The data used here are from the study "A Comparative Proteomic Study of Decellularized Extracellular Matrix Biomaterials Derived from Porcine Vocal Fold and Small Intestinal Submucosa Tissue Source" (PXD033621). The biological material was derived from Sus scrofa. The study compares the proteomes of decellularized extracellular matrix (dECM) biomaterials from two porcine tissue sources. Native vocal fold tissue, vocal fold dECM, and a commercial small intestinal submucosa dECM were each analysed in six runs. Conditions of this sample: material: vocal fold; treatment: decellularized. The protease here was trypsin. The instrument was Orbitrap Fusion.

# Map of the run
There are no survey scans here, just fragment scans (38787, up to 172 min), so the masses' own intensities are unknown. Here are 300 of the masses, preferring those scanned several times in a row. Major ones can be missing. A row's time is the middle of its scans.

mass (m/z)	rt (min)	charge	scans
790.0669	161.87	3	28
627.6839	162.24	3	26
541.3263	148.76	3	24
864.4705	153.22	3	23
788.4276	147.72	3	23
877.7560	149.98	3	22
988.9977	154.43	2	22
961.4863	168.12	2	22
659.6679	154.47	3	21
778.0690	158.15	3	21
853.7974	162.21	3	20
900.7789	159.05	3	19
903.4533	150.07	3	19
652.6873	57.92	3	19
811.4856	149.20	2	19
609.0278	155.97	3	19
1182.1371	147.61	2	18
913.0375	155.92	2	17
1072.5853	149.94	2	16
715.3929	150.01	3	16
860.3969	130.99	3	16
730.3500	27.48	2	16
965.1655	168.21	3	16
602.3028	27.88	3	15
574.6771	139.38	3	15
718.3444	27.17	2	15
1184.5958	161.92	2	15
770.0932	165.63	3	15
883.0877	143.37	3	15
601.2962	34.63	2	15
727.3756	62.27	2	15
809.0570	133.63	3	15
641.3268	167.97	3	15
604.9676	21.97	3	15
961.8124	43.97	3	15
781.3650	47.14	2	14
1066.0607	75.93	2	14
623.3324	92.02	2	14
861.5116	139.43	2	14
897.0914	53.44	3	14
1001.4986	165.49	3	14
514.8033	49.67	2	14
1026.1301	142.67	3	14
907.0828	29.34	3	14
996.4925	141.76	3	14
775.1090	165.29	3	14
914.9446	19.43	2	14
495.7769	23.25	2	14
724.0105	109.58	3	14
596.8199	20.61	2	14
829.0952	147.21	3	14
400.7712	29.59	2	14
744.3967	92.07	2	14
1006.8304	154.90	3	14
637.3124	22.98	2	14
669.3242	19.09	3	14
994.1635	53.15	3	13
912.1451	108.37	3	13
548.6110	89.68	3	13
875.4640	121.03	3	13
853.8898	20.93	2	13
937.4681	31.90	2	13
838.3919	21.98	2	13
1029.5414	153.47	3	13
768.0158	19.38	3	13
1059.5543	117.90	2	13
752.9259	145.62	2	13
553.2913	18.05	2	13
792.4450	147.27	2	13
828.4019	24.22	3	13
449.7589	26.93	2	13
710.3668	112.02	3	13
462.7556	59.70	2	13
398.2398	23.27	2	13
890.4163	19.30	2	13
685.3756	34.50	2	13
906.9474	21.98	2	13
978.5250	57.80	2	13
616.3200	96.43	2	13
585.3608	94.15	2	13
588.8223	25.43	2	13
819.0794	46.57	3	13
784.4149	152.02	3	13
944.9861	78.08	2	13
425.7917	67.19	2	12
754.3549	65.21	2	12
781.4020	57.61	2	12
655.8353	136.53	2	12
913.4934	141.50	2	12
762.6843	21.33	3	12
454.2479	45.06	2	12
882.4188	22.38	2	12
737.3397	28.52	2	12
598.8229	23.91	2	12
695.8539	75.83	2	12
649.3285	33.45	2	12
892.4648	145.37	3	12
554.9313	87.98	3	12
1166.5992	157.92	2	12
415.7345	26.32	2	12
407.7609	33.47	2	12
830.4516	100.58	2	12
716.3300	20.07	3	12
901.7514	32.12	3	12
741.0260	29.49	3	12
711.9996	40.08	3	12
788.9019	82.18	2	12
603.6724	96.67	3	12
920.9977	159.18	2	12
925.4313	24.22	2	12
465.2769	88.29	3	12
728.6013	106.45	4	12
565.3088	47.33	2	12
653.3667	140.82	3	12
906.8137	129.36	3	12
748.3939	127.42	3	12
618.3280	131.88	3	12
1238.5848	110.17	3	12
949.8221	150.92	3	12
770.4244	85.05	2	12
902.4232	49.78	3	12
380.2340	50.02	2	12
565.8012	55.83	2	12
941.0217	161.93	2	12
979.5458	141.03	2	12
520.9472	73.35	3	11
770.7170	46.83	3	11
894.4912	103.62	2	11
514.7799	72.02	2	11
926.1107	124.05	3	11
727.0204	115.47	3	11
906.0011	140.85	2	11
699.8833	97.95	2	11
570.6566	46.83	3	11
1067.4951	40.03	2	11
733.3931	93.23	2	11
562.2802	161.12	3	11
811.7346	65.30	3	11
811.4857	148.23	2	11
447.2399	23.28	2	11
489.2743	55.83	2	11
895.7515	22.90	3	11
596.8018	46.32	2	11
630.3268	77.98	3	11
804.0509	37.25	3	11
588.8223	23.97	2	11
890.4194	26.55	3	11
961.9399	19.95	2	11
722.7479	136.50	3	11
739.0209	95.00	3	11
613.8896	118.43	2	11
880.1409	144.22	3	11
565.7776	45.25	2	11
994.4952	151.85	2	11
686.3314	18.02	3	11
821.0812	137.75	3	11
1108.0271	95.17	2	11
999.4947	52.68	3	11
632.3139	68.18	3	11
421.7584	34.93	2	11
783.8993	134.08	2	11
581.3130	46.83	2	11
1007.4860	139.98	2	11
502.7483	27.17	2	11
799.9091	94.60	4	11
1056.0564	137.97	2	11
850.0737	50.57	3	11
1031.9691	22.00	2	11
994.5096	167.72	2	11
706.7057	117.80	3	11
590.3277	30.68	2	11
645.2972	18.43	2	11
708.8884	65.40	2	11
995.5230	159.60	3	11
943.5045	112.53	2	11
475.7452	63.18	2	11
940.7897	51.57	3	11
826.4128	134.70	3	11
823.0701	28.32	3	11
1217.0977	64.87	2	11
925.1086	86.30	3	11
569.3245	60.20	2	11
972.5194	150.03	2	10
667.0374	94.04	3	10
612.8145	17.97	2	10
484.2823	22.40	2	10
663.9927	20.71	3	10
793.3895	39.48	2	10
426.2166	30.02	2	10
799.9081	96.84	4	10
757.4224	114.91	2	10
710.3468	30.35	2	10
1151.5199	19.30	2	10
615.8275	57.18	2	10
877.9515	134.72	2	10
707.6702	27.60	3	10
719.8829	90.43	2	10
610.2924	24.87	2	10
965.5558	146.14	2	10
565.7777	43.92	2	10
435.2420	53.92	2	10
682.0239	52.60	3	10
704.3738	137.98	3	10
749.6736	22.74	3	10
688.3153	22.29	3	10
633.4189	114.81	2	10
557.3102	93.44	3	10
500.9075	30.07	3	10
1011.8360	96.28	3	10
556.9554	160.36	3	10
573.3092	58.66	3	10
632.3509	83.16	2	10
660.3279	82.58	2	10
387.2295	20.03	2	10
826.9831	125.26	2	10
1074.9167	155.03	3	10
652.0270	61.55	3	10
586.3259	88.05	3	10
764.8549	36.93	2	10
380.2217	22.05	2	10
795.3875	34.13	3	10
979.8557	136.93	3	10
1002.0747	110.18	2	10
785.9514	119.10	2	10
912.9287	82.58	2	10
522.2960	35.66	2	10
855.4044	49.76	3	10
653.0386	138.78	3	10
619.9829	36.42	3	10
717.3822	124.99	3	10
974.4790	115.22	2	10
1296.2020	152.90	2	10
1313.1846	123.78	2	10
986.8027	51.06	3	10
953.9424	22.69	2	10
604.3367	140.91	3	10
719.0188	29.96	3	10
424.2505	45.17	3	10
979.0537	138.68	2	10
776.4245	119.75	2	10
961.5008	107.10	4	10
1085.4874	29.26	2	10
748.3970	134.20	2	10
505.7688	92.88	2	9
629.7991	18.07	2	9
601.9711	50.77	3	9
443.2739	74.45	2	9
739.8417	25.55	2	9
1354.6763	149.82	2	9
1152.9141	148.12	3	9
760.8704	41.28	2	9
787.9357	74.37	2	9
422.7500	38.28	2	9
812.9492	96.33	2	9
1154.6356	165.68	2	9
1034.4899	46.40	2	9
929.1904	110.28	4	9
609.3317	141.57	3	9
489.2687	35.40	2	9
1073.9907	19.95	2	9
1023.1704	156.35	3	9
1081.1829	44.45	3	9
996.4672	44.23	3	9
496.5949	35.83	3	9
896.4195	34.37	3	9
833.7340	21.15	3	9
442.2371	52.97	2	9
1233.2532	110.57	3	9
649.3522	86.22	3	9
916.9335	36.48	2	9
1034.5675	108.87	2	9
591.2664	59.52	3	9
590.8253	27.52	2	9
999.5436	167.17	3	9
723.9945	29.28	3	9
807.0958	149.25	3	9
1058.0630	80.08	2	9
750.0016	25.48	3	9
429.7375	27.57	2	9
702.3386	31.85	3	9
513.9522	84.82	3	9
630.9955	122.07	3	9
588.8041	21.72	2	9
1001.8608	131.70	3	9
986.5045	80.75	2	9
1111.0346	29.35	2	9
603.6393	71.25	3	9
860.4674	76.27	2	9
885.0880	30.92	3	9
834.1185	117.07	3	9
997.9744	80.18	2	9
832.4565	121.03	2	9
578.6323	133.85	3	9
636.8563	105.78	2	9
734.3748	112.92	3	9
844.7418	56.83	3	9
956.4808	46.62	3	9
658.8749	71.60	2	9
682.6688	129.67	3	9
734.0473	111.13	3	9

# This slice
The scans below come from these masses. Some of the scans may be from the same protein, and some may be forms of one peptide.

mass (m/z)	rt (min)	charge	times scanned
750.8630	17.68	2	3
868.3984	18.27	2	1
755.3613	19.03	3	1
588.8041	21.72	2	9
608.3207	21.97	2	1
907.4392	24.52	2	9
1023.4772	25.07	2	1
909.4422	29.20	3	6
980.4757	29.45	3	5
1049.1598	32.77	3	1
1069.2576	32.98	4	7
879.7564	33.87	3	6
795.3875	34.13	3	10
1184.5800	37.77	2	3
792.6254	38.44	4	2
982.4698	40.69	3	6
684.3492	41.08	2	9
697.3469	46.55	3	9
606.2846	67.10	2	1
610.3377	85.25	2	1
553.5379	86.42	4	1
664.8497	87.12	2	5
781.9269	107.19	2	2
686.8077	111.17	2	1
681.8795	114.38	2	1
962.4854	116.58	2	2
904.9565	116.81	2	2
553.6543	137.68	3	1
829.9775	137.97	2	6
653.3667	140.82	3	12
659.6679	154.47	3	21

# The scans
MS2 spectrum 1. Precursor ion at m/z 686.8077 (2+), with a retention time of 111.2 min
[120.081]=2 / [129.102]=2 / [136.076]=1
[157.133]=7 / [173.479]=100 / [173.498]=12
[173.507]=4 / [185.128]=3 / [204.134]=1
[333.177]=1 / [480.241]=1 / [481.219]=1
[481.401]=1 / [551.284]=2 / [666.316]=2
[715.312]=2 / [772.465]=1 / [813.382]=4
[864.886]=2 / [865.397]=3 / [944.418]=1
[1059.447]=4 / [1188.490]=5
Fragment annotation:
m/z 120.081: Imm-F
m/z 129.102: y1-H2O
m/z 157.133: a2
m/z 185.128: b2
m/z 204.134: y2
m/z 333.177: y3
m/z 480.241: y4
m/z 551.284: y5
m/z 666.316: y6
m/z 813.382: y7
m/z 944.418: y8
m/z 1059.447: y9
m/z 1188.490: y10
Peptide: ALEDMFDAFEGK, probability 99%
From: Carnitine O-palmitoyltransferase 2, mitochondrial (A0A8D1I9E8)

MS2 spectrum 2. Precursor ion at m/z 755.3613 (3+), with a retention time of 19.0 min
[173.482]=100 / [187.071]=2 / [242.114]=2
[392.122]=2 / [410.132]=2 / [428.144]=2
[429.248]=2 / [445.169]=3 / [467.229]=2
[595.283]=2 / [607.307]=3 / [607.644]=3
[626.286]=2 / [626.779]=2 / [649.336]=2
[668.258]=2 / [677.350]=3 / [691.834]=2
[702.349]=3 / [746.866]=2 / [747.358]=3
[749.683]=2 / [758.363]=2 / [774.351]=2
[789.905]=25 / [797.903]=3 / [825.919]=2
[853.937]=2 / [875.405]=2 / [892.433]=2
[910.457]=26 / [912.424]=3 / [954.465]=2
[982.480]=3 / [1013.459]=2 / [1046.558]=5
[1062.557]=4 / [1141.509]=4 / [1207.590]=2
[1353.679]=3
Fragment annotation:
m/z 187.071: b2
m/z 242.114: internal P(+15.99)GA
m/z 428.144: b5-NH3
m/z 429.248: y5
m/z 445.169: b5
m/z 668.258: b8-H2O
m/z 677.350: y15 2+
m/z 749.683: precursor-NH3 3+
m/z 789.905: y18 2+
m/z 853.937: y20 2+
m/z 910.457: y21 2+
m/z 982.480: y23 2+
m/z 1046.558: y12
m/z 1353.679: y15
Peptide: GENGSP(+15.99)GAPGAP(+15.99)GHP(+15.99)GPPGPVGPAGK, probability 15%; GENGSP(+15.99)GAPGAP(+15.99)GHPGPP(+15.99)GPVGPAGK, probability 15%
From: Collagen type III alpha 1 chain (COL3A1, A0A8D2BLC3), if the peptide is right

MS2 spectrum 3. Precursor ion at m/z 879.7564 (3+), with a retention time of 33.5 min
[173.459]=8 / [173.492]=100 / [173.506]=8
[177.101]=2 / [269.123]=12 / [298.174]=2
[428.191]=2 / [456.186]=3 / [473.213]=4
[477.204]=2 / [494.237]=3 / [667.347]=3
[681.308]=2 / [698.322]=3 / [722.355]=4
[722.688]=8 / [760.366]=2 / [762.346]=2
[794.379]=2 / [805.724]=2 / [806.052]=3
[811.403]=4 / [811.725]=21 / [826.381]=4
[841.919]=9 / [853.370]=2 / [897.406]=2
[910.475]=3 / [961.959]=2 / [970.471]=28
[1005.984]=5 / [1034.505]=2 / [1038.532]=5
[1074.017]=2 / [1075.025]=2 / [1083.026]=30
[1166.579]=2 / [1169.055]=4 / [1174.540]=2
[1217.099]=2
Fragment annotation:
m/z 177.101: a2
m/z 269.123: internal PGN
m/z 456.186: b5-NH3
m/z 473.213: b5
m/z 494.237: internal PGNPGA
m/z 667.347: y7
m/z 681.308: b8-NH3
m/z 698.322: b8
m/z 794.379: y9-NH3
m/z 811.403: y9
m/z 811.725: y28 3+
m/z 841.919: y19 2+
m/z 910.475: y10
m/z 961.959: y22-NH3 2+
m/z 970.471: y22 2+
m/z 1005.984: y23 2+
m/z 1034.505: y24 2+
m/z 1038.532: y12
m/z 1074.017: y25-H2O 2+
m/z 1083.026: y25 2+
m/z 1166.579: y13
m/z 1174.540: b28-H2O 2+
m/z 1217.099: y28 2+
Peptide: GFPGNPGAP(+15.99)GSPGPAGHQGAVGSP(+15.99)GPAGPR, probability 35%
From: Collagen type III alpha 1 chain (COL3A1, A0A8D2BLC3), if the peptide is right

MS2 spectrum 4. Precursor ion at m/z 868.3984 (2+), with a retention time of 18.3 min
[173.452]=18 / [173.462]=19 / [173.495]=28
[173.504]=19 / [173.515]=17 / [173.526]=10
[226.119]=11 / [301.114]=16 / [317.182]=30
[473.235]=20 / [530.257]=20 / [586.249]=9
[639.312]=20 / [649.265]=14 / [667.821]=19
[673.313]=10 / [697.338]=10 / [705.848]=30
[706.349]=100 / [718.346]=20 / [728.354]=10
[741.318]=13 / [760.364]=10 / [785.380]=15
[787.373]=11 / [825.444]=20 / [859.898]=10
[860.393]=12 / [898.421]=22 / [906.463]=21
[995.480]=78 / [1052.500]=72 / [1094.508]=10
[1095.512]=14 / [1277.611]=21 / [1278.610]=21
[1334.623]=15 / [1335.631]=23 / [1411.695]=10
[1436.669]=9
Fragment annotation:
m/z 226.119: internal PQ
m/z 301.114: b3
m/z 473.235: y5
m/z 530.257: y6
m/z 639.312: y14 2+
m/z 667.821: y15 2+
m/z 718.346: y16 2+
m/z 728.354: y8
m/z 741.318: b8
m/z 785.380: y9
m/z 898.421: y10
m/z 995.480: y11
m/z 1052.500: y12
m/z 1277.611: y14
m/z 1278.610: y14 isotope
m/z 1334.623: y15
m/z 1335.631: y15 isotope
Peptide: NGETGPQGPP(+15.99)GPTGPGGDK, probability 75%
From: Collagen type III alpha 1 chain (COL3A1, A0A8D2BLC3), if the peptide is right

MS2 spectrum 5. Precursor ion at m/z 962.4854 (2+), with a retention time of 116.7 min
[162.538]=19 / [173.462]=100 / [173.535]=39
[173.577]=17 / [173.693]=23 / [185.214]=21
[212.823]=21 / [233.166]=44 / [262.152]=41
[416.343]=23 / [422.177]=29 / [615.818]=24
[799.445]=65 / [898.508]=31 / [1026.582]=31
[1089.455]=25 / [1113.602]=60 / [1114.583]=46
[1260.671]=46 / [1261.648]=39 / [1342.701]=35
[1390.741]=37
Fragment annotation:
m/z 233.166: a2
m/z 262.152: y2
m/z 422.177: b3
m/z 799.445: y7
m/z 898.508: y8
m/z 1026.582: y9
m/z 1113.602: y10
m/z 1260.671: y11
Peptide: FLC(+58.01)LEFSQVNNPLVSR, probability 90%
From: 2-methoxy-6-polyprenyl-1,4-benzoquinol methylase, mitochondrial (COQ5, F1RJK0)

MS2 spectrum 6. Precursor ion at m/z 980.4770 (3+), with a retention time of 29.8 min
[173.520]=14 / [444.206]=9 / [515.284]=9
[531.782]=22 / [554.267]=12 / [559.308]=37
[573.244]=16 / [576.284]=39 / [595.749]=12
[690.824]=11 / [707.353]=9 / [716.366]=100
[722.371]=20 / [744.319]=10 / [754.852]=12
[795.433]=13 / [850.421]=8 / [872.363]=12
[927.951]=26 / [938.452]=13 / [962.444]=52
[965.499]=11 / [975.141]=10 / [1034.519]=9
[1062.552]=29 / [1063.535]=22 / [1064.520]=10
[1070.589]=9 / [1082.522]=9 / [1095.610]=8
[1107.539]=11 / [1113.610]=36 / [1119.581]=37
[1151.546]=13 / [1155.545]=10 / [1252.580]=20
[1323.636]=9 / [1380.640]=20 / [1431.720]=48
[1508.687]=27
Fragment annotation:
m/z 444.206: internal EKGE
m/z 531.782: y11 2+
m/z 690.824: b16 2+
m/z 707.353: y16-H2O 2+
m/z 716.366: y16 2+
m/z 754.852: b17 2+
m/z 795.433: y8
m/z 965.499: y10
m/z 1062.552: y11
m/z 1119.581: y12
m/z 1155.545: y26-NH3 2+
m/z 1252.580: b14
m/z 1380.640: b16
m/z 1431.720: y16
m/z 1508.687: b17
Peptide: GAP(+15.99)GEKGEGGP(+15.99)P(+15.99)GIAGQPGGTGPP(+15.99)GPP(+15.99)GPQGVK, probability 35%
From: Collagen type III alpha 1 chain (COL3A1, A0A8D2BLC3), if the peptide is right

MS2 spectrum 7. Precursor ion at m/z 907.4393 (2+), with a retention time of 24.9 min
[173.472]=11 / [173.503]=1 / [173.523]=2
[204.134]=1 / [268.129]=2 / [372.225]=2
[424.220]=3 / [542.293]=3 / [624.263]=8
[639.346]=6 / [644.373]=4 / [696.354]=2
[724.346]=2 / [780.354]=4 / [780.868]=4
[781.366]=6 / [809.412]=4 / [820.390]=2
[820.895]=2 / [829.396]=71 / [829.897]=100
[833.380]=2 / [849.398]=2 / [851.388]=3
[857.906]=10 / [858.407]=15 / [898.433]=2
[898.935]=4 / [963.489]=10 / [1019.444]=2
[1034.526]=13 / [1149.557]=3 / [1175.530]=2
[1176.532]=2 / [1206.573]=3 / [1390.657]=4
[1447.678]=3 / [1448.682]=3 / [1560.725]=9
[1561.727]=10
Fragment annotation: none
Peptide: no confident match

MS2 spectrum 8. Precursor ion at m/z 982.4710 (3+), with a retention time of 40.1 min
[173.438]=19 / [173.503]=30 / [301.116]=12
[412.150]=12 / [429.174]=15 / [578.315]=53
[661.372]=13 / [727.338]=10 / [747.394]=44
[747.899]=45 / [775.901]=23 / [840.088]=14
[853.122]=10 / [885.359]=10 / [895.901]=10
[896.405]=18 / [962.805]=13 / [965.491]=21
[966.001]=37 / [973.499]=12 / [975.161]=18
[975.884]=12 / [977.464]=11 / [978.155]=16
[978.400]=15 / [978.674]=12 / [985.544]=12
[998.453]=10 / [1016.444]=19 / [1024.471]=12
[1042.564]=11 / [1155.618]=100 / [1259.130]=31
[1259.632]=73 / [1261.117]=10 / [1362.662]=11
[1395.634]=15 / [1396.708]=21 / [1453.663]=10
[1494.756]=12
Fragment annotation:
m/z 301.116: b4
m/z 412.150: b5-NH3
m/z 429.174: b5
m/z 578.315: y13 2+
m/z 661.372: y7
m/z 747.394: y17 2+
m/z 747.899: y17 2+ isotope
m/z 775.901: y18 2+
m/z 895.901: b20 2+
m/z 896.405: b20 2+ isotope
m/z 973.499: y22 2+
m/z 985.544: y11
m/z 1042.564: y12
m/z 1155.618: y13
m/z 1259.130: y28 2+
m/z 1259.632: y28 2+ isotope
m/z 1395.634: b15
m/z 1396.708: y16
Peptide: GDAGQP(+15.99)GEKGSP(+15.99)GPQGPP(+15.99)GAP(+15.99)GPGGISGITGAR, probability 35%
From: Collagen type III alpha 1 chain (COL3A1, A0A8D2BLC3), if the peptide is right

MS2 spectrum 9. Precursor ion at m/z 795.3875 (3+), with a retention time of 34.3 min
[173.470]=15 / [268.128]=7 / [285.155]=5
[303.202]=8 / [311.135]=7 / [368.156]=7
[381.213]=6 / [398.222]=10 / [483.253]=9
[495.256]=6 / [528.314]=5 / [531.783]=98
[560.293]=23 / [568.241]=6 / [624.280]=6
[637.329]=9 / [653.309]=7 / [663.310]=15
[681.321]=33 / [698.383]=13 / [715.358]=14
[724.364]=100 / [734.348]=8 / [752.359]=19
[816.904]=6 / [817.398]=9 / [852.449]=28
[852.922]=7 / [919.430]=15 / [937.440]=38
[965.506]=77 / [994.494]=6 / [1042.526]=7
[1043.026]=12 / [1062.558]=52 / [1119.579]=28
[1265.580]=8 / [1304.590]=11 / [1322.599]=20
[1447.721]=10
Fragment annotation:
m/z 268.128: internal GPP(+15.99)
m/z 285.155: internal QGV
m/z 303.202: y3
m/z 381.213: internal PP(+15.99)GI
m/z 398.222: y8 2+
m/z 483.253: y10 2+
m/z 528.314: y5
m/z 531.783: y11 2+
m/z 560.293: y12 2+
m/z 568.241: b7
m/z 663.310: b8-H2O
m/z 681.321: b8
m/z 698.383: y7
m/z 715.358: y16-H2O 2+
m/z 724.364: y16 2+
m/z 734.348: b9-H2O
m/z 752.359: b9
m/z 816.904: y18 2+
m/z 817.398: y18 2+ isotope
m/z 919.430: b11-H2O
m/z 937.440: b11
m/z 965.506: y10
m/z 1042.526: y23 2+
m/z 1043.026: y23 2+ isotope
m/z 1062.558: y11
m/z 1119.579: y12
m/z 1265.580: b15
m/z 1304.590: b16-H2O
m/z 1322.599: b16
m/z 1447.721: y16
Peptide: GEGGPP(+15.99)GIAGQP(+15.99)GGTGPP(+15.99)GPP(+15.99)GPQGVK, probability 65%
From: Collagen type III alpha 1 chain (COL3A1, A0A8D2BLC3), if the peptide is right

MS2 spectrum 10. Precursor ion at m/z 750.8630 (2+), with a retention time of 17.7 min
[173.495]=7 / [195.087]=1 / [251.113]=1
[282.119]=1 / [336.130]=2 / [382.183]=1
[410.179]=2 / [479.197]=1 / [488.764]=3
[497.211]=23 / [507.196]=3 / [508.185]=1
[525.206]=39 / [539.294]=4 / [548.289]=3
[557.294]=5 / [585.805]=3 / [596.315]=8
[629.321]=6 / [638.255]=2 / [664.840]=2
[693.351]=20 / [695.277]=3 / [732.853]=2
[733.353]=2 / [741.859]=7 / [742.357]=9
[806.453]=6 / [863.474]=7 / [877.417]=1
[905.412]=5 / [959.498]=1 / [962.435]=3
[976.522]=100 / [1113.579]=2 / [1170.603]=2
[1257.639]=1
Fragment annotation:
m/z 195.087: internal GH
m/z 251.113: internal HP(+15.99)
m/z 282.119: internal SGH
m/z 488.764: y10 2+
m/z 497.211: a6
m/z 507.196: b6-H2O
m/z 525.206: b6
m/z 539.294: y5
m/z 557.294: y11 2+
m/z 585.805: y12 2+
m/z 596.315: y6
m/z 629.321: y13 2+
m/z 638.255: b7
m/z 664.840: y14 2+
m/z 693.351: y15 2+
m/z 695.277: b8
m/z 741.859: precursor-H2O 2+
m/z 742.357: precursor-NH3 2+
m/z 806.453: y8
m/z 863.474: y9
m/z 877.417: a10
m/z 905.412: b10
m/z 959.498: y10-NH3
m/z 962.435: b11
m/z 976.522: y10
m/z 1113.579: y11
m/z 1170.603: y12
m/z 1257.639: y13
Peptide: DGASGHP(+15.99)GPIGPP(+15.99)GPR, probability 65%
From: Collagen type III alpha 1 chain (COL3A1, A0A8D2BLC3), if the peptide is right

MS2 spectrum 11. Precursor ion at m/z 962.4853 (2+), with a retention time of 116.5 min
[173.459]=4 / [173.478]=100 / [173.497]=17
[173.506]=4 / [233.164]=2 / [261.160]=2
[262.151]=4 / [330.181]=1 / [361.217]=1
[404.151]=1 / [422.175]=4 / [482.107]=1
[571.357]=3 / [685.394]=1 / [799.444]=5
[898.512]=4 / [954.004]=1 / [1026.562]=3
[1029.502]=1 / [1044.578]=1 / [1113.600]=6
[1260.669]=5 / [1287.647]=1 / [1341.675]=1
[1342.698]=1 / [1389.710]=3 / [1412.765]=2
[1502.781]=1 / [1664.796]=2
The same precursor as scan 5 and at about the same time. Shared peaks include that scan's b3, y2, y7, y8, y9, y10 and y11.
Fragment annotation:
m/z 233.164: a2
m/z 261.160: b2
m/z 262.151: y2
m/z 361.217: y3
m/z 404.151: internal C(+58.01)LE
m/z 422.175: b3
m/z 571.357: y5
m/z 685.394: y6
m/z 799.444: y7
m/z 898.512: y8
m/z 1026.562: y9
m/z 1113.600: y10
m/z 1260.669: y11
m/z 1389.710: y12
m/z 1502.781: y13
Peptide: FLC(+58.01)LEFSQVNNPLVSR, probability 99%
From: 2-methoxy-6-polyprenyl-1,4-benzoquinol methylase, mitochondrial (COQ5, F1RJK0)

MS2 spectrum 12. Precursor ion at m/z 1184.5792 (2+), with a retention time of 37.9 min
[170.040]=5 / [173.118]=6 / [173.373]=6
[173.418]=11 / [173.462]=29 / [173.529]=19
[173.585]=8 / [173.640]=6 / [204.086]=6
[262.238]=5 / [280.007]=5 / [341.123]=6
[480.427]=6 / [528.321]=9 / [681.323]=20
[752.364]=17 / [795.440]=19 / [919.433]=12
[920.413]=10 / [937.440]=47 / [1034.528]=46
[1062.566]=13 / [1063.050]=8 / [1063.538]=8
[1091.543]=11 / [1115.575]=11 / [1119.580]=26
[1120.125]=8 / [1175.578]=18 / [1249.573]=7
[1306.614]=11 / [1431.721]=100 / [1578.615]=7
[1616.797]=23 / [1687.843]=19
Fragment annotation:
m/z 528.321: y5
m/z 681.323: b8
m/z 752.364: b9
m/z 795.440: y8
m/z 919.433: b11-H2O
m/z 920.413: b11-NH3
m/z 937.440: b11
m/z 1034.528: y23 2+
m/z 1062.566: y11
m/z 1063.050: y24 2+
m/z 1091.543: y25 2+
m/z 1119.580: y12
m/z 1175.578: precursor-H2O 2+
m/z 1249.573: b15
m/z 1306.614: b16
m/z 1431.721: y16
m/z 1616.797: y18
m/z 1687.843: y19
Peptide: GEGGPP(+15.99)GIAGQPGGTGPP(+15.99)GPP(+15.99)GPQGVK, probability 30%
From: Collagen type III alpha 1 chain (COL3A1, A0A8D2BLC3), if the peptide is right

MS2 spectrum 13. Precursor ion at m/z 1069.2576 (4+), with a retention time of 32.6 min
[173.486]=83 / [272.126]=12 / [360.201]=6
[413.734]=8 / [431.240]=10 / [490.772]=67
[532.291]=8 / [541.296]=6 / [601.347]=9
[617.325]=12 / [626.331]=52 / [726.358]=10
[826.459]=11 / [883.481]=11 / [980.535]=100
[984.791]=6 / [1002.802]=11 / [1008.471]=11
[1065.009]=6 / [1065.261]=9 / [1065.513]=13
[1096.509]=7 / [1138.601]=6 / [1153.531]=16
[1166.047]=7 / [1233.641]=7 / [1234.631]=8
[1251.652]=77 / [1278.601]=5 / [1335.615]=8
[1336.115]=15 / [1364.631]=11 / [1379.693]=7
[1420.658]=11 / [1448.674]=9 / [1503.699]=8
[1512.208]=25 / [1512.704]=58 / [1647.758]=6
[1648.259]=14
Fragment annotation: none
Peptide: not identified

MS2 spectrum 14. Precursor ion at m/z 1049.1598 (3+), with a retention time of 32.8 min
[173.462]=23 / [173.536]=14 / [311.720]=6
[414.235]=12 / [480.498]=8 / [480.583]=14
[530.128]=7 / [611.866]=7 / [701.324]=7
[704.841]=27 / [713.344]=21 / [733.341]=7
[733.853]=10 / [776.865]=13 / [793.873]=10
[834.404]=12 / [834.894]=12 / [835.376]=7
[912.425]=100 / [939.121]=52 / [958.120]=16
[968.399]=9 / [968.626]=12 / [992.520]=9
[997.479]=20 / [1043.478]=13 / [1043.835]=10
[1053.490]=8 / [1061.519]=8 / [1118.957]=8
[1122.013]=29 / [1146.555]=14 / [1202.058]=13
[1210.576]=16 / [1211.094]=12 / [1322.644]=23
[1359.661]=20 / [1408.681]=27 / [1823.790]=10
Fragment annotation:
m/z 414.235: y4
m/z 704.841: y14 2+
m/z 713.344: y7
m/z 733.341: y15 2+
m/z 776.865: y16 2+
m/z 912.425: y19 2+
m/z 997.479: y21 2+
m/z 1043.478: precursor-NH3 3+
m/z 1061.519: y22 2+
m/z 1146.555: y24 2+
m/z 1202.058: y25-NH3 2+
m/z 1210.576: y25 2+
m/z 1322.644: b14
m/z 1359.661: y28 2+
m/z 1408.681: y14
Peptide: GDTGPP(+15.99)GQQGLQGLP(+15.99)GTSGPP(+15.99)GENGKP(+15.99)GEP(+15.99)GPK, probability 35%
From: Collagen type III alpha 1 chain (COL3A1, A0A8D2BLC3), if the peptide is right

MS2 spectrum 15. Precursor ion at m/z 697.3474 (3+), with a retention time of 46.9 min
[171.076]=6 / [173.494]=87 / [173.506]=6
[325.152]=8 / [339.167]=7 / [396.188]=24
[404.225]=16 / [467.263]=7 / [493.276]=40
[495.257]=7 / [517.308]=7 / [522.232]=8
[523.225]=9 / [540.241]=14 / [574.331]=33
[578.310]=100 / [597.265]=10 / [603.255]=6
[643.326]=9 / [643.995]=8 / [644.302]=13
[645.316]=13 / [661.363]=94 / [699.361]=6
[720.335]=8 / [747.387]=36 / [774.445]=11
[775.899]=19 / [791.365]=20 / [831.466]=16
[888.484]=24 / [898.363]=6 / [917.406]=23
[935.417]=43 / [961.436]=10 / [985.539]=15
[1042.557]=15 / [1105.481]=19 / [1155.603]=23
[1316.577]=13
Fragment annotation:
m/z 171.076: internal P(+15.99)G
m/z 325.152: internal GPP(+15.99)G
m/z 339.167: internal PP(+15.99)GA
m/z 396.188: internal P(+15.99)GPQ
m/z 404.225: y4
m/z 493.276: y11 2+
m/z 495.257: internal P(+15.99)GPGGI
m/z 517.308: y5
m/z 522.232: b6-H2O
m/z 540.241: b6
m/z 574.331: y6
m/z 578.310: y13 2+
m/z 597.265: b7
m/z 661.363: y7
m/z 747.387: y17 2+
m/z 774.445: y8
m/z 775.899: y18 2+
m/z 831.466: y9
m/z 888.484: y10
m/z 917.406: b11-H2O
m/z 935.417: b11
m/z 985.539: y11
m/z 1042.557: y12
m/z 1105.481: b13
m/z 1155.603: y13
m/z 1316.577: b16
Peptide: GSP(+15.99)GPQGPP(+15.99)GAP(+15.99)GPGGISGITGAR, probability 65%
From: Collagen type III alpha 1 chain (COL3A1, A0A8D2BLC3), if the peptide is right

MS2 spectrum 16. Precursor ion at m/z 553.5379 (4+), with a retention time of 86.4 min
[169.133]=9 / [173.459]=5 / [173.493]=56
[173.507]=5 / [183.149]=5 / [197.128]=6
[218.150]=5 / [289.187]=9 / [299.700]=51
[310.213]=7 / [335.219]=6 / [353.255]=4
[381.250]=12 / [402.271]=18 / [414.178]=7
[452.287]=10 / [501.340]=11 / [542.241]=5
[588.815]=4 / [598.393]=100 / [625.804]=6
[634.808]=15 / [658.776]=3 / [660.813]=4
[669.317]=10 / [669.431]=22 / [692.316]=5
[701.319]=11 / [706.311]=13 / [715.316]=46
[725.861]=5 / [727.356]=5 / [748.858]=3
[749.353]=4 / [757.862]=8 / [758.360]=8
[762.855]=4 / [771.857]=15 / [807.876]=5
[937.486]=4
Fragment annotation:
m/z 169.133: internal PV-CO
m/z 197.128: internal PV
m/z 218.150: y2
m/z 289.187: y3
m/z 299.700: y6 2+
m/z 310.213: internal PVL
m/z 335.219: y7 2+
m/z 381.250: internal PIGL
m/z 402.271: y4
m/z 414.178: b3
m/z 452.287: internal PVLAA
m/z 501.340: y5
m/z 542.241: b5
m/z 598.393: y6
m/z 625.804: b12-H2O 2+
m/z 634.808: b12 2+
m/z 669.431: y7
m/z 706.311: b13-H2O 2+
m/z 715.316: b13 2+
m/z 727.356: b7
m/z 762.855: b14-H2O 2+
m/z 771.857: b14 2+
m/z 937.486: b9
Peptide: EFHGAGKPIGLC(+58.01)C(+58.01)IAPVLAAK, probability 99%
From: DJ-1/PfpI domain-containing protein (A0A8D0VPR7)

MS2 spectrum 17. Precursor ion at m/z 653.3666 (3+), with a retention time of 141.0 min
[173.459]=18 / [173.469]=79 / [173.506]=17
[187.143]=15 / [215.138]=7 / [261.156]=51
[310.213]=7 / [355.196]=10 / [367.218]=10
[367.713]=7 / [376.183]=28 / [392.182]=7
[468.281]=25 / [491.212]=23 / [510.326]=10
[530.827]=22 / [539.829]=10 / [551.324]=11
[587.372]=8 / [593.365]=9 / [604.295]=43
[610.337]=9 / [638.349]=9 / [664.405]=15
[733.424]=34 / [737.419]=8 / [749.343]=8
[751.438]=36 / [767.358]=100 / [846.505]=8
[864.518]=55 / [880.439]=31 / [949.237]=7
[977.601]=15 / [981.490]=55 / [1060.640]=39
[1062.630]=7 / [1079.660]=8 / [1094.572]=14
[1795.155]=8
Fragment annotation: none
Peptide: unassigned

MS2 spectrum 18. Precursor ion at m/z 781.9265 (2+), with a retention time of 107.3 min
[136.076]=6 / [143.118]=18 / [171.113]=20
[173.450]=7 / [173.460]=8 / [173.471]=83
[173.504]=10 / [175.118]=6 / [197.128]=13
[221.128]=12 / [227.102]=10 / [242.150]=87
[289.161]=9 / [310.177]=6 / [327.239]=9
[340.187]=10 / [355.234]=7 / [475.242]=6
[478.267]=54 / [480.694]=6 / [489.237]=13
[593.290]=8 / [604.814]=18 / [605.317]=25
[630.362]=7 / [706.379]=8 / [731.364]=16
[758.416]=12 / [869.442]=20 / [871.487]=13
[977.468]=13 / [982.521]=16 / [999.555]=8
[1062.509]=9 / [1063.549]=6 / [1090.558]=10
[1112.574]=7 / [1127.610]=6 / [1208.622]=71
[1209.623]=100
Fragment annotation:
m/z 136.076: Imm-Y
m/z 143.118: a2
m/z 171.113: b2
m/z 227.102: internal PE
m/z 242.150: b3
m/z 310.177: y2
m/z 327.239: a4
m/z 340.187: internal LPE
m/z 355.234: b4
m/z 478.267: y4
m/z 489.237: internal YLDP
m/z 593.290: y5
m/z 604.814: y10 2+
m/z 605.317: y10 2+ isotope
m/z 706.379: y6
m/z 731.364: internal PELYLD
m/z 869.442: y7
m/z 982.521: y8
m/z 1208.622: y10
m/z 1209.623: y10 isotope
Peptide: GIALPELYLDPAYK, probability 99%
From: Carnitine O-palmitoyltransferase 2, mitochondrial (A0A8D1I9E8)

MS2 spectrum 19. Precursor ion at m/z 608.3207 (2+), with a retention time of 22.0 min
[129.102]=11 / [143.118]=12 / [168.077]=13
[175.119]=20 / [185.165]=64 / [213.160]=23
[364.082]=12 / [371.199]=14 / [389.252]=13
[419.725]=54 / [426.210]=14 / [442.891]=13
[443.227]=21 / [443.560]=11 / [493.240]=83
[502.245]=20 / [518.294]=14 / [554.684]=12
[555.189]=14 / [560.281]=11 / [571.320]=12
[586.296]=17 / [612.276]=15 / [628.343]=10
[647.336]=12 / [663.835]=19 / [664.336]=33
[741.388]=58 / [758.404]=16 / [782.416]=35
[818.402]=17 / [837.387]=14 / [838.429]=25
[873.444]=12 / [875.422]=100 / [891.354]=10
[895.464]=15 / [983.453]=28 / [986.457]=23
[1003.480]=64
Fragment annotation:
m/z 175.119: y1
m/z 185.165: a2
m/z 213.160: b2
m/z 389.252: y3
m/z 493.240: y9-H2O 2+
m/z 502.245: y9 2+
m/z 518.294: y4
m/z 647.336: y5
m/z 818.402: y7
m/z 875.422: y8
m/z 986.457: y9-NH3
m/z 1003.480: y9
Peptide: LVQGGNEETLR, probability 99%
From: Carnitine O-palmitoyltransferase 2, mitochondrial (A0A8D1I9E8)

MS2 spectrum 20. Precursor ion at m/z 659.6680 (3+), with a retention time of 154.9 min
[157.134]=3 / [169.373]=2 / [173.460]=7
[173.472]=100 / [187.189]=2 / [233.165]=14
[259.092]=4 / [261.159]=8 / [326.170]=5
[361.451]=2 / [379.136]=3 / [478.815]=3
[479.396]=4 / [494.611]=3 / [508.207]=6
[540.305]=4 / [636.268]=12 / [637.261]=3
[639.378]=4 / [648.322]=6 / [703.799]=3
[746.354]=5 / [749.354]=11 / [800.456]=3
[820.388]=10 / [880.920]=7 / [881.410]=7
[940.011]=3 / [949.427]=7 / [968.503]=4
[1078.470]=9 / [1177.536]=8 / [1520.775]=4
Fragment annotation:
m/z 233.165: a2
m/z 261.159: b2
m/z 326.170: internal PVE
m/z 508.207: y4
m/z 540.305: internal PVETL
m/z 636.268: y5
m/z 749.354: y6
m/z 800.456: b7
m/z 820.388: y7
m/z 949.427: y8
m/z 1078.470: y9
m/z 1177.536: y10
Peptide: IFPVETLVEEAIQC(+58.01)AEK, probability 99%
From: Enoyl-CoA hydratase, mitochondrial (ECHS1, A0A287AA21)

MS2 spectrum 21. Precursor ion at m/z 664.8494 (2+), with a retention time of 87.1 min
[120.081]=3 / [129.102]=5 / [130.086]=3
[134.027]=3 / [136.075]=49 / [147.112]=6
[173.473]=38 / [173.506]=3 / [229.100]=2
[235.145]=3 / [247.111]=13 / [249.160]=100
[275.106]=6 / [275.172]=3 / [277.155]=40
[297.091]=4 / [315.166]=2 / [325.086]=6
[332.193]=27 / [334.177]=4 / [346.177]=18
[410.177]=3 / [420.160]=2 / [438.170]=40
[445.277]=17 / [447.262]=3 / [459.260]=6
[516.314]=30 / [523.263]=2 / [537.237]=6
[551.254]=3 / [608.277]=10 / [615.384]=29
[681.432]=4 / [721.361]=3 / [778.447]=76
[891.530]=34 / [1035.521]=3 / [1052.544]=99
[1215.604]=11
Fragment annotation:
m/z 129.102: y1-H2O
m/z 130.086: y1-NH3
m/z 136.075: Imm-Y
m/z 147.112: y1
m/z 247.111: internal C(+58.01)I-CO
m/z 249.160: a2
m/z 275.106: internal C(+58.01)I
m/z 275.172: y2
m/z 277.155: b2
m/z 297.091: internal YC(+58.01)-CO
m/z 315.166: y3-NH3
m/z 325.086: internal YC(+58.01)
m/z 332.193: y3
m/z 334.177: internal YVA
m/z 410.177: a3
m/z 420.160: b3-H2O
m/z 438.170: b3
m/z 445.277: y4
m/z 447.262: internal IYVA
m/z 516.314: y5
m/z 537.237: internal C(+58.01)IYV
m/z 551.254: b4
m/z 615.384: y6
m/z 778.447: y7
m/z 891.530: y8
m/z 1035.521: y9-NH3
m/z 1052.544: y9
m/z 1215.604: y10
Peptide: LYC(+58.01)IYVAIGQK, probability 99%
From: ATP synthase F(1) complex subunit alpha, mitochondrial (ATP5F1A, P80021)

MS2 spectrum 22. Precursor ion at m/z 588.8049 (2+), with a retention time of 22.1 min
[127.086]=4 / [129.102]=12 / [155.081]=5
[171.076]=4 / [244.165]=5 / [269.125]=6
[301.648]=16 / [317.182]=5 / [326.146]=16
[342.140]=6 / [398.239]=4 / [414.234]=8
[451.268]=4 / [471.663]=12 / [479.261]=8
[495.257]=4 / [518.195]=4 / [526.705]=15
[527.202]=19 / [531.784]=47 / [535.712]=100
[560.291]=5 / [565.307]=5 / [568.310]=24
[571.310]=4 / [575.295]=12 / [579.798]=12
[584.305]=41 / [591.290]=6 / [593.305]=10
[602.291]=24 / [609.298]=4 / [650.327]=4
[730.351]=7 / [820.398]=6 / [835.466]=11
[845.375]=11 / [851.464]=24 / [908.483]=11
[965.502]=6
Fragment annotation:
m/z 129.102: y1-H2O
m/z 269.125: b4
m/z 317.182: y3
m/z 326.146: b5
m/z 414.234: y4
m/z 479.261: internal PGGPGL
m/z 531.784: y12 2+
m/z 560.291: y13 2+
m/z 565.307: a8
m/z 575.295: b8-H2O
m/z 579.798: precursor-H2O 2+
m/z 584.305: y6
m/z 593.305: b8
m/z 851.464: y9
m/z 908.483: y10
m/z 965.502: y11
Peptide: GGPGGPGLP(+15.99)GPP(+15.99)GK, probability 55%; GGPGGP(+15.99)GLPGPP(+15.99)GK, probability 15%
From: Collagen type III alpha 1 chain (COL3A1, A0A8D2BLC3), if the peptide is right

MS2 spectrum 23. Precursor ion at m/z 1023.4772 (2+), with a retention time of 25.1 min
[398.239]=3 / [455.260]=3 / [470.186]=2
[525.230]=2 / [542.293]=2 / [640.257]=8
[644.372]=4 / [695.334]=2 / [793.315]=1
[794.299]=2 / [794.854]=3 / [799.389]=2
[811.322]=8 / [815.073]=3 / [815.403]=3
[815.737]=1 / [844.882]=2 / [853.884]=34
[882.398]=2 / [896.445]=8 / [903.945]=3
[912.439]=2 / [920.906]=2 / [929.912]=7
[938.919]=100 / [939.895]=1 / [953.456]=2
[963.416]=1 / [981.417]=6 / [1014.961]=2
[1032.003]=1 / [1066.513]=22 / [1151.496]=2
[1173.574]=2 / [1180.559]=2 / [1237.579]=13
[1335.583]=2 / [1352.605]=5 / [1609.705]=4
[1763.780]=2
Fragment annotation:
m/z 398.239: y4
m/z 455.260: y5
m/z 525.230: internal P(+15.99)GPP(+15.99)GS
m/z 542.293: y6
m/z 695.334: b8
m/z 799.389: y9
m/z 844.882: y19-NH3 2+
m/z 896.445: y10
m/z 929.912: y21-NH3 2+
m/z 963.416: b11-NH3
m/z 1014.961: precursor-NH3 2+
m/z 1066.513: y12
m/z 1180.559: y13
m/z 1237.579: y14
Peptide: GLP(+15.99)GPP(+15.99)GSNGNP(+15.99)GPP(+15.99)GSSGPPGK, probability 35%
From: Collagen type III alpha 1 chain (COL3A1, A0A8D2BLC3), if the peptide is right

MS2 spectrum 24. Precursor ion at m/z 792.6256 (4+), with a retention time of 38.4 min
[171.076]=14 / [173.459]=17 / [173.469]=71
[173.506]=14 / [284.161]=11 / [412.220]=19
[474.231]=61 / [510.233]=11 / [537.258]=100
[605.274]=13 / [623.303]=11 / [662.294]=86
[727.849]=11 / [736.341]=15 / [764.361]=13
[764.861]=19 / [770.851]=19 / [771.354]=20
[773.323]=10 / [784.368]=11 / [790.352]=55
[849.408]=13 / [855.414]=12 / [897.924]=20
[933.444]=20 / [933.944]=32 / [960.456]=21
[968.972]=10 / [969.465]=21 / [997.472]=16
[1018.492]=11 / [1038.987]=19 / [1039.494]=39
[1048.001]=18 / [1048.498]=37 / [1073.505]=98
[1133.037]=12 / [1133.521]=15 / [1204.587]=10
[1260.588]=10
Fragment annotation:
m/z 171.076: internal P(+15.99)G
m/z 284.161: internal P(+15.99)GL
m/z 412.220: internal P(+15.99)GLQ
m/z 474.231: y4
m/z 510.233: b7
m/z 537.258: y10 2+
m/z 605.274: y5
m/z 662.294: y6
m/z 736.341: b9
m/z 764.361: b19 2+
m/z 764.861: b19 2+ isotope
m/z 773.323: y7-NH3
m/z 790.352: y7
m/z 849.408: y18 2+
m/z 897.924: b22 2+
m/z 933.444: b23 2+
m/z 933.944: b23 2+ isotope
m/z 960.456: y9
m/z 968.972: b24 2+
m/z 969.465: b24 2+ isotope
m/z 997.472: b25 2+
m/z 1018.492: y22 2+
m/z 1038.987: b26-H2O 2+
m/z 1039.494: b26-NH3 2+
m/z 1048.001: b26 2+
m/z 1048.498: b26 2+ isotope
m/z 1073.505: y10
m/z 1133.037: b28 2+
m/z 1260.588: b16
Peptide: GGAGPP(+15.99)GPEGGKGPAGP(+15.99)PGPP(+15.99)GAAGTP(+15.99)GLQGMP(+15.99)GER, probability 15%; GGAGPP(+15.99)GPEGGKGPAGPP(+15.99)GP(+15.99)PGAAGTP(+15.99)GLQGMP(+15.99)GER, probability 15%; GGAGPP(+15.99)GPEGGKGPAGP(+15.99)P(+15.99)GPPGAAGTP(+15.99)GLQGMP(+15.99)GER, probability 5%
From: Collagen type III alpha 1 chain (COL3A1, A0A8D2BLC3), if the peptide is right

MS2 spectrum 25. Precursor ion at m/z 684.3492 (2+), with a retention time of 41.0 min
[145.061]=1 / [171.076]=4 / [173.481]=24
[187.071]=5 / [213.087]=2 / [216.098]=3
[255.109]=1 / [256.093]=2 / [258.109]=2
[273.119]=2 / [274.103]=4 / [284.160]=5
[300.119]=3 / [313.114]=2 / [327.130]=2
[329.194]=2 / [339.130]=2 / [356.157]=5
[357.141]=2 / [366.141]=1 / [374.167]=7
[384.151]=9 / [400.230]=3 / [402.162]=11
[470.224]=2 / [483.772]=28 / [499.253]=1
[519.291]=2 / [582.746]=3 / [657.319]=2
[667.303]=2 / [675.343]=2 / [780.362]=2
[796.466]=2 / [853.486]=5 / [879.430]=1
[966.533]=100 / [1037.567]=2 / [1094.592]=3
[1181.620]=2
Fragment annotation:
m/z 145.061: internal SG
m/z 171.076: internal P(+15.99)G
m/z 187.071: b2
m/z 216.098: internal SGA
m/z 256.093: b3-H2O
m/z 274.103: b3
m/z 284.160: internal P(+15.99)GL
m/z 313.114: b4-H2O
m/z 329.194: y3
m/z 374.167: a5
m/z 384.151: b5-H2O
m/z 400.230: y4
m/z 402.162: b5
m/z 483.772: y10 2+
m/z 519.291: y11 2+
m/z 667.303: b8-H2O
m/z 675.343: precursor-H2O 2+
m/z 796.466: y8
m/z 853.486: y9
m/z 966.533: y10
m/z 1037.567: y11
m/z 1094.592: y12
m/z 1181.620: y13
Peptide: GESGAP(+15.99)GLP(+15.99)GIAGPR, probability 75%
From: Collagen type III alpha 1 chain (COL3A1, A0A8D2BLC3), if the peptide is right

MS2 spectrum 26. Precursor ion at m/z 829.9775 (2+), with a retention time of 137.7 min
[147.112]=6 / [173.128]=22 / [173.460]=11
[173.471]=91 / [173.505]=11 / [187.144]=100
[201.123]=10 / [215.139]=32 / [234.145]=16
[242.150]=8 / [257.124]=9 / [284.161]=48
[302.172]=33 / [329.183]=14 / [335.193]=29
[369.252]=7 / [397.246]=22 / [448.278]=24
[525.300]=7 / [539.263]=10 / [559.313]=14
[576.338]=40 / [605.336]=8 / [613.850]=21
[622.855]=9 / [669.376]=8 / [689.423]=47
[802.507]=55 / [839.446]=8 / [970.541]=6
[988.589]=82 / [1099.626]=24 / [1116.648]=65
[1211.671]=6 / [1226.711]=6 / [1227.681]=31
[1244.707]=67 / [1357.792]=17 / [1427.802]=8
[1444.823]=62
Fragment annotation:
m/z 147.112: y1
m/z 173.128: internal IS-CO
m/z 187.144: a2
m/z 201.123: internal IS
m/z 215.139: b2
m/z 234.145: y2
m/z 242.150: internal IQ
m/z 257.124: internal QQ
m/z 284.161: b3-H2O
m/z 302.172: b3
m/z 329.183: internal SIQ
m/z 335.193: y3
m/z 397.246: b4-H2O
m/z 448.278: y4
m/z 525.300: b5-H2O
m/z 559.313: y5-NH3
m/z 576.338: y5
m/z 613.850: y10-H2O 2+
m/z 622.855: y10 2+
m/z 689.423: y6
m/z 802.507: y7
m/z 839.446: b7-H2O
m/z 970.541: b8
m/z 988.589: y8
m/z 1099.626: y9-NH3
m/z 1116.648: y9
m/z 1211.671: b10
m/z 1227.681: y10-NH3
m/z 1244.707: y10
m/z 1357.792: y11
m/z 1427.802: y12-NH3
m/z 1444.823: y12
Peptide: TISIQQWLIQLTSK, probability 99%
From: ATP synthase F(0) complex subunit a (MT-ATP6, Q35915)

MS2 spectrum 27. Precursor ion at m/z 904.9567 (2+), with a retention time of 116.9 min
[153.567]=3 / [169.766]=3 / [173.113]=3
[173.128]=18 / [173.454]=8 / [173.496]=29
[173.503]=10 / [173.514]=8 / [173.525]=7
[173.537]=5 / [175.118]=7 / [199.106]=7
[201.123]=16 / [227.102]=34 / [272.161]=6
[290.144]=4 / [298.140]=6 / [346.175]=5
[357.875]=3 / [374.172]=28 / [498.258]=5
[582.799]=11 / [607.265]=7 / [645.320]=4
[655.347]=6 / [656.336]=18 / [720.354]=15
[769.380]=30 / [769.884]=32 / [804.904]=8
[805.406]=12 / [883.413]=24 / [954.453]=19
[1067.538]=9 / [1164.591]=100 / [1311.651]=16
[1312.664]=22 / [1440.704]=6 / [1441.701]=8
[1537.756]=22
Fragment annotation:
m/z 173.128: a2
m/z 175.118: y1
m/z 199.106: internal PE-CO
m/z 201.123: b2
m/z 227.102: internal PE
m/z 272.161: b3
m/z 290.144: y2
m/z 298.140: internal APE
m/z 374.172: internal PEF
m/z 498.258: b5
m/z 582.799: y10 2+
m/z 607.265: y5
m/z 645.320: b6
m/z 655.347: internal PEFPLA
m/z 656.336: y11 2+
m/z 720.354: y6
m/z 769.380: y13 2+
m/z 769.884: y13 2+ isotope
m/z 804.904: y14 2+
m/z 805.406: y14 2+ isotope
m/z 883.413: y7
m/z 954.453: y8
m/z 1067.538: y9
m/z 1164.591: y10
m/z 1311.651: y11
m/z 1312.664: y11 isotope
m/z 1440.704: y12
m/z 1441.701: y12 isotope
m/z 1537.756: y13
Peptide: SLAPEFPLAYLTSEDR, probability 99%
From: Carnitine O-palmitoyltransferase 2, mitochondrial (A0A8D1I9E8)

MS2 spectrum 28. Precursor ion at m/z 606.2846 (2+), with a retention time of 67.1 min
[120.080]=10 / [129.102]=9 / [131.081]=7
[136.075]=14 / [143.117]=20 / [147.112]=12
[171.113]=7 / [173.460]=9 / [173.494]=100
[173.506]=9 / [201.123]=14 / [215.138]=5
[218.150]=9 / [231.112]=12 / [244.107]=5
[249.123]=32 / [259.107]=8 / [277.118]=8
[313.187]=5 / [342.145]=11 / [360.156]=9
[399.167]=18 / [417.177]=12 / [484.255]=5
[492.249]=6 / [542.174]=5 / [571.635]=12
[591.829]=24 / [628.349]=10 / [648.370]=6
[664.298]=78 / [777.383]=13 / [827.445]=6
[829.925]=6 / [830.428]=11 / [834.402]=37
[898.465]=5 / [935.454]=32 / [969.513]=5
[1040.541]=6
Fragment annotation:
m/z 120.080: Imm-F
m/z 129.102: y1-H2O
m/z 143.117: internal GL-CO
m/z 147.112: y1
m/z 171.113: internal GL
m/z 201.123: y2-NH3
m/z 218.150: y2
m/z 249.123: a2
m/z 259.107: b2-H2O
m/z 277.118: b2
m/z 360.156: b3-H2O
m/z 417.177: b4-H2O
m/z 492.249: y4
m/z 664.298: y6
m/z 777.383: y7
m/z 834.402: y8
m/z 935.454: y9
Peptide: EFTGLGN(+0.98)C(+58.01)LAK, probability 98%
From: ADP/ATP translocase (SLC25A4, A0A4X1VRN7)

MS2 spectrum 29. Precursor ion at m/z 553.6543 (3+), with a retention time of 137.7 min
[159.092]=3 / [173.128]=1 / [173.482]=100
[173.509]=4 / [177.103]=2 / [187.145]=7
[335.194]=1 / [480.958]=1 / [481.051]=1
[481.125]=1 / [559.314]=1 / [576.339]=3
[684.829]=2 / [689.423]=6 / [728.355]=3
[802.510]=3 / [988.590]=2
Same neutral mass as scan 26, in a different charge state and at about the same time. The peaks in common include scan 26's y3, y5, y6, y7 and y8.
Fragment annotation:
m/z 187.145: a2
m/z 335.194: y3
m/z 559.314: y5-NH3
m/z 576.339: y5
m/z 689.423: y6
m/z 802.510: y7
m/z 988.590: y8
Peptide: TISIQQWLIQLTSK, probability 90%
From: ATP synthase F(0) complex subunit a (MT-ATP6, Q35915)

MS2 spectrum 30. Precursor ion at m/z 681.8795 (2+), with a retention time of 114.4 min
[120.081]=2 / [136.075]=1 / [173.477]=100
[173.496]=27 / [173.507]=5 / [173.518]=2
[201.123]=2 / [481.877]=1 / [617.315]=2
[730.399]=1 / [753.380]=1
Fragment annotation:
m/z 136.075: Imm-Y
m/z 201.123: b2
m/z 617.315: y6
m/z 730.399: y7
Peptide: TVYVAVLPTTADL, probability 90%
From: Isoleucine--tRNA ligase, cytoplasmic (IARS1, A0A8D0NUF4)

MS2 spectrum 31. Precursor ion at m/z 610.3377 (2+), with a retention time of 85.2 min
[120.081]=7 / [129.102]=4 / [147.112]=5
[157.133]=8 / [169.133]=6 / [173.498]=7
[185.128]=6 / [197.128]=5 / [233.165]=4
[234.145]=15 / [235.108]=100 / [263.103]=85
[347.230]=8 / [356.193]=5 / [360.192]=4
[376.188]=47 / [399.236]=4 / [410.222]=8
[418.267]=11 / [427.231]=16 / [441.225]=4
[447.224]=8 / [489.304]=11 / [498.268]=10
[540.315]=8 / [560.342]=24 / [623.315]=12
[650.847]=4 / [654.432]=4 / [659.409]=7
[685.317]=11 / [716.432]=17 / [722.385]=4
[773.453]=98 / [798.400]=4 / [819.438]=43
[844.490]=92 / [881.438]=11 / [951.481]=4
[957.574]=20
Fragment annotation:
m/z 120.081: Imm-F
m/z 129.102: y1-H2O
m/z 147.112: y1
m/z 157.133: internal LA-CO
m/z 185.128: internal LA
m/z 234.145: y2
m/z 235.108: a2
m/z 263.103: b2
m/z 347.230: y3
m/z 376.188: b3
m/z 418.267: y4
m/z 447.224: b4
m/z 489.304: y5
m/z 560.342: y6
m/z 659.409: y7
m/z 716.432: y8
m/z 773.453: y9
m/z 844.490: y10
m/z 957.574: y11
Peptide: DFLAGGVAAAISK, probability 99%
From: ADP/ATP translocase (SLC25A4, A0A4X1VRN7)

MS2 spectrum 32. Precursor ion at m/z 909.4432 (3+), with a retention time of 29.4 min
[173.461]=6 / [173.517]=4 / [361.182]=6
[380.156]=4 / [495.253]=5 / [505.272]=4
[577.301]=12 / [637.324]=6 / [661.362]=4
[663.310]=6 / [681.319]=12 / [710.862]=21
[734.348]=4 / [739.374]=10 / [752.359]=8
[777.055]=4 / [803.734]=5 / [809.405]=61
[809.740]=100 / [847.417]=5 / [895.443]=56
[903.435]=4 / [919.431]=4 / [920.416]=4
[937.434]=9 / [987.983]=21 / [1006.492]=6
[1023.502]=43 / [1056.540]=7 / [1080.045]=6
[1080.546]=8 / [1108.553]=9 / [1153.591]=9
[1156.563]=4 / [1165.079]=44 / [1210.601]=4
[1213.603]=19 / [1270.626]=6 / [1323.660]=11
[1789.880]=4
Fragment annotation: none
Peptide: unassigned

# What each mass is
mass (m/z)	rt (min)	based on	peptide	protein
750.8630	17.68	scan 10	DGASGHP(+15.99)GPIGPP(+15.99)GPR (uncertain)	COL3A1, if the peptide is right
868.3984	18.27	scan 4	NGETGPQGPP(+15.99)GPTGPGGDK (uncertain)	COL3A1, if the peptide is right
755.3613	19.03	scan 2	GENGSP(+15.99)GAPGAP(+15.99)GHP(+15.99)GPPGPVGPAGK (only a guess)	COL3A1, if the peptide is right
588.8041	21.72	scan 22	GGPGGPGLP(+15.99)GPP(+15.99)GK (uncertain)	COL3A1, if the peptide is right
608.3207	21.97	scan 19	LVQGGNEETLR	Carnitine O-palmitoyltransferase 2, mitochondrial (A0A8D1I9E8)
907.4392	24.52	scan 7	no label	-
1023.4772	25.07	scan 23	GLP(+15.99)GPP(+15.99)GSNGNP(+15.99)GPP(+15.99)GSSGPPGK (only a guess)	COL3A1, if the peptide is right
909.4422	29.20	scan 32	no label	-
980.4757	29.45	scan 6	GAP(+15.99)GEKGEGGP(+15.99)P(+15.99)GIAGQPGGTGPP(+15.99)GPP(+15.99)GPQGVK (only a guess)	COL3A1, if the peptide is right
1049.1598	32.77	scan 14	GDTGPP(+15.99)GQQGLQGLP(+15.99)GTSGPP(+15.99)GENGKP(+15.99)GEP(+15.99)GPK (only a guess)	COL3A1, if the peptide is right
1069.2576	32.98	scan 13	no label	-
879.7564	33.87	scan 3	GFPGNPGAP(+15.99)GSPGPAGHQGAVGSP(+15.99)GPAGPR (only a guess)	COL3A1, if the peptide is right
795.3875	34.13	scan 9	GEGGPP(+15.99)GIAGQP(+15.99)GGTGPP(+15.99)GPP(+15.99)GPQGVK (uncertain)	COL3A1, if the peptide is right
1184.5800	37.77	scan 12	GEGGPP(+15.99)GIAGQPGGTGPP(+15.99)GPP(+15.99)GPQGVK (only a guess)	COL3A1, if the peptide is right
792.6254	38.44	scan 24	GGAGPP(+15.99)GPEGGKGPAGP(+15.99)PGPP(+15.99)GAAGTP(+15.99)GLQGMP(+15.99)GER (only a guess)	COL3A1, if the peptide is right
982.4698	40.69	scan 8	GDAGQP(+15.99)GEKGSP(+15.99)GPQGPP(+15.99)GAP(+15.99)GPGGISGITGAR (only a guess)	COL3A1, if the peptide is right
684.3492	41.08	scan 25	GESGAP(+15.99)GLP(+15.99)GIAGPR (uncertain)	COL3A1, if the peptide is right
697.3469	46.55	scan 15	GSP(+15.99)GPQGPP(+15.99)GAP(+15.99)GPGGISGITGAR (uncertain)	COL3A1, if the peptide is right
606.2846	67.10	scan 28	EFTGLGN(+0.98)C(+58.01)LAK	SLC25A4
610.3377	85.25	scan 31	DFLAGGVAAAISK	SLC25A4
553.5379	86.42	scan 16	EFHGAGKPIGLC(+58.01)C(+58.01)IAPVLAAK	DJ-1/PfpI domain-containing protein (A0A8D0VPR7)
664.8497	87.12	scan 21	LYC(+58.01)IYVAIGQK	ATP5F1A
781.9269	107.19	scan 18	GIALPELYLDPAYK	Carnitine O-palmitoyltransferase 2, mitochondrial (A0A8D1I9E8)
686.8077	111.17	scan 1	ALEDMFDAFEGK	Carnitine O-palmitoyltransferase 2, mitochondrial (A0A8D1I9E8)
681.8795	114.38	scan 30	TVYVAVLPTTADL	IARS1
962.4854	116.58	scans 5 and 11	FLC(+58.01)LEFSQVNNPLVSR	COQ5
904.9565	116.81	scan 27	SLAPEFPLAYLTSEDR	Carnitine O-palmitoyltransferase 2, mitochondrial (A0A8D1I9E8)
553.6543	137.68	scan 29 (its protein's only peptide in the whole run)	TISIQQWLIQLTSK	MT-ATP6 (rests on one peptide)
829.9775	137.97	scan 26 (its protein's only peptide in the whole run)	TISIQQWLIQLTSK	MT-ATP6 (rests on one peptide)
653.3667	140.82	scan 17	no label	-
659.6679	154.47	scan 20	IFPVETLVEEAIQC(+58.01)AEK	ECHS1

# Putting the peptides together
- Scans 1, 18, 19 and 27: 4 peptides of Carnitine O-palmitoyltransferase 2, mitochondrial (A0A8D1I9E8). These scans cover residues 281-296, 306-316, 567-580 and 643-654 of its 658 residues.
- Scans 28 and 31: 2 peptides of ADP/ATP translocase (SLC25A4, A0A4X1VRN7). These scans cover residues 11-23 and 153-163 of its 298 residues.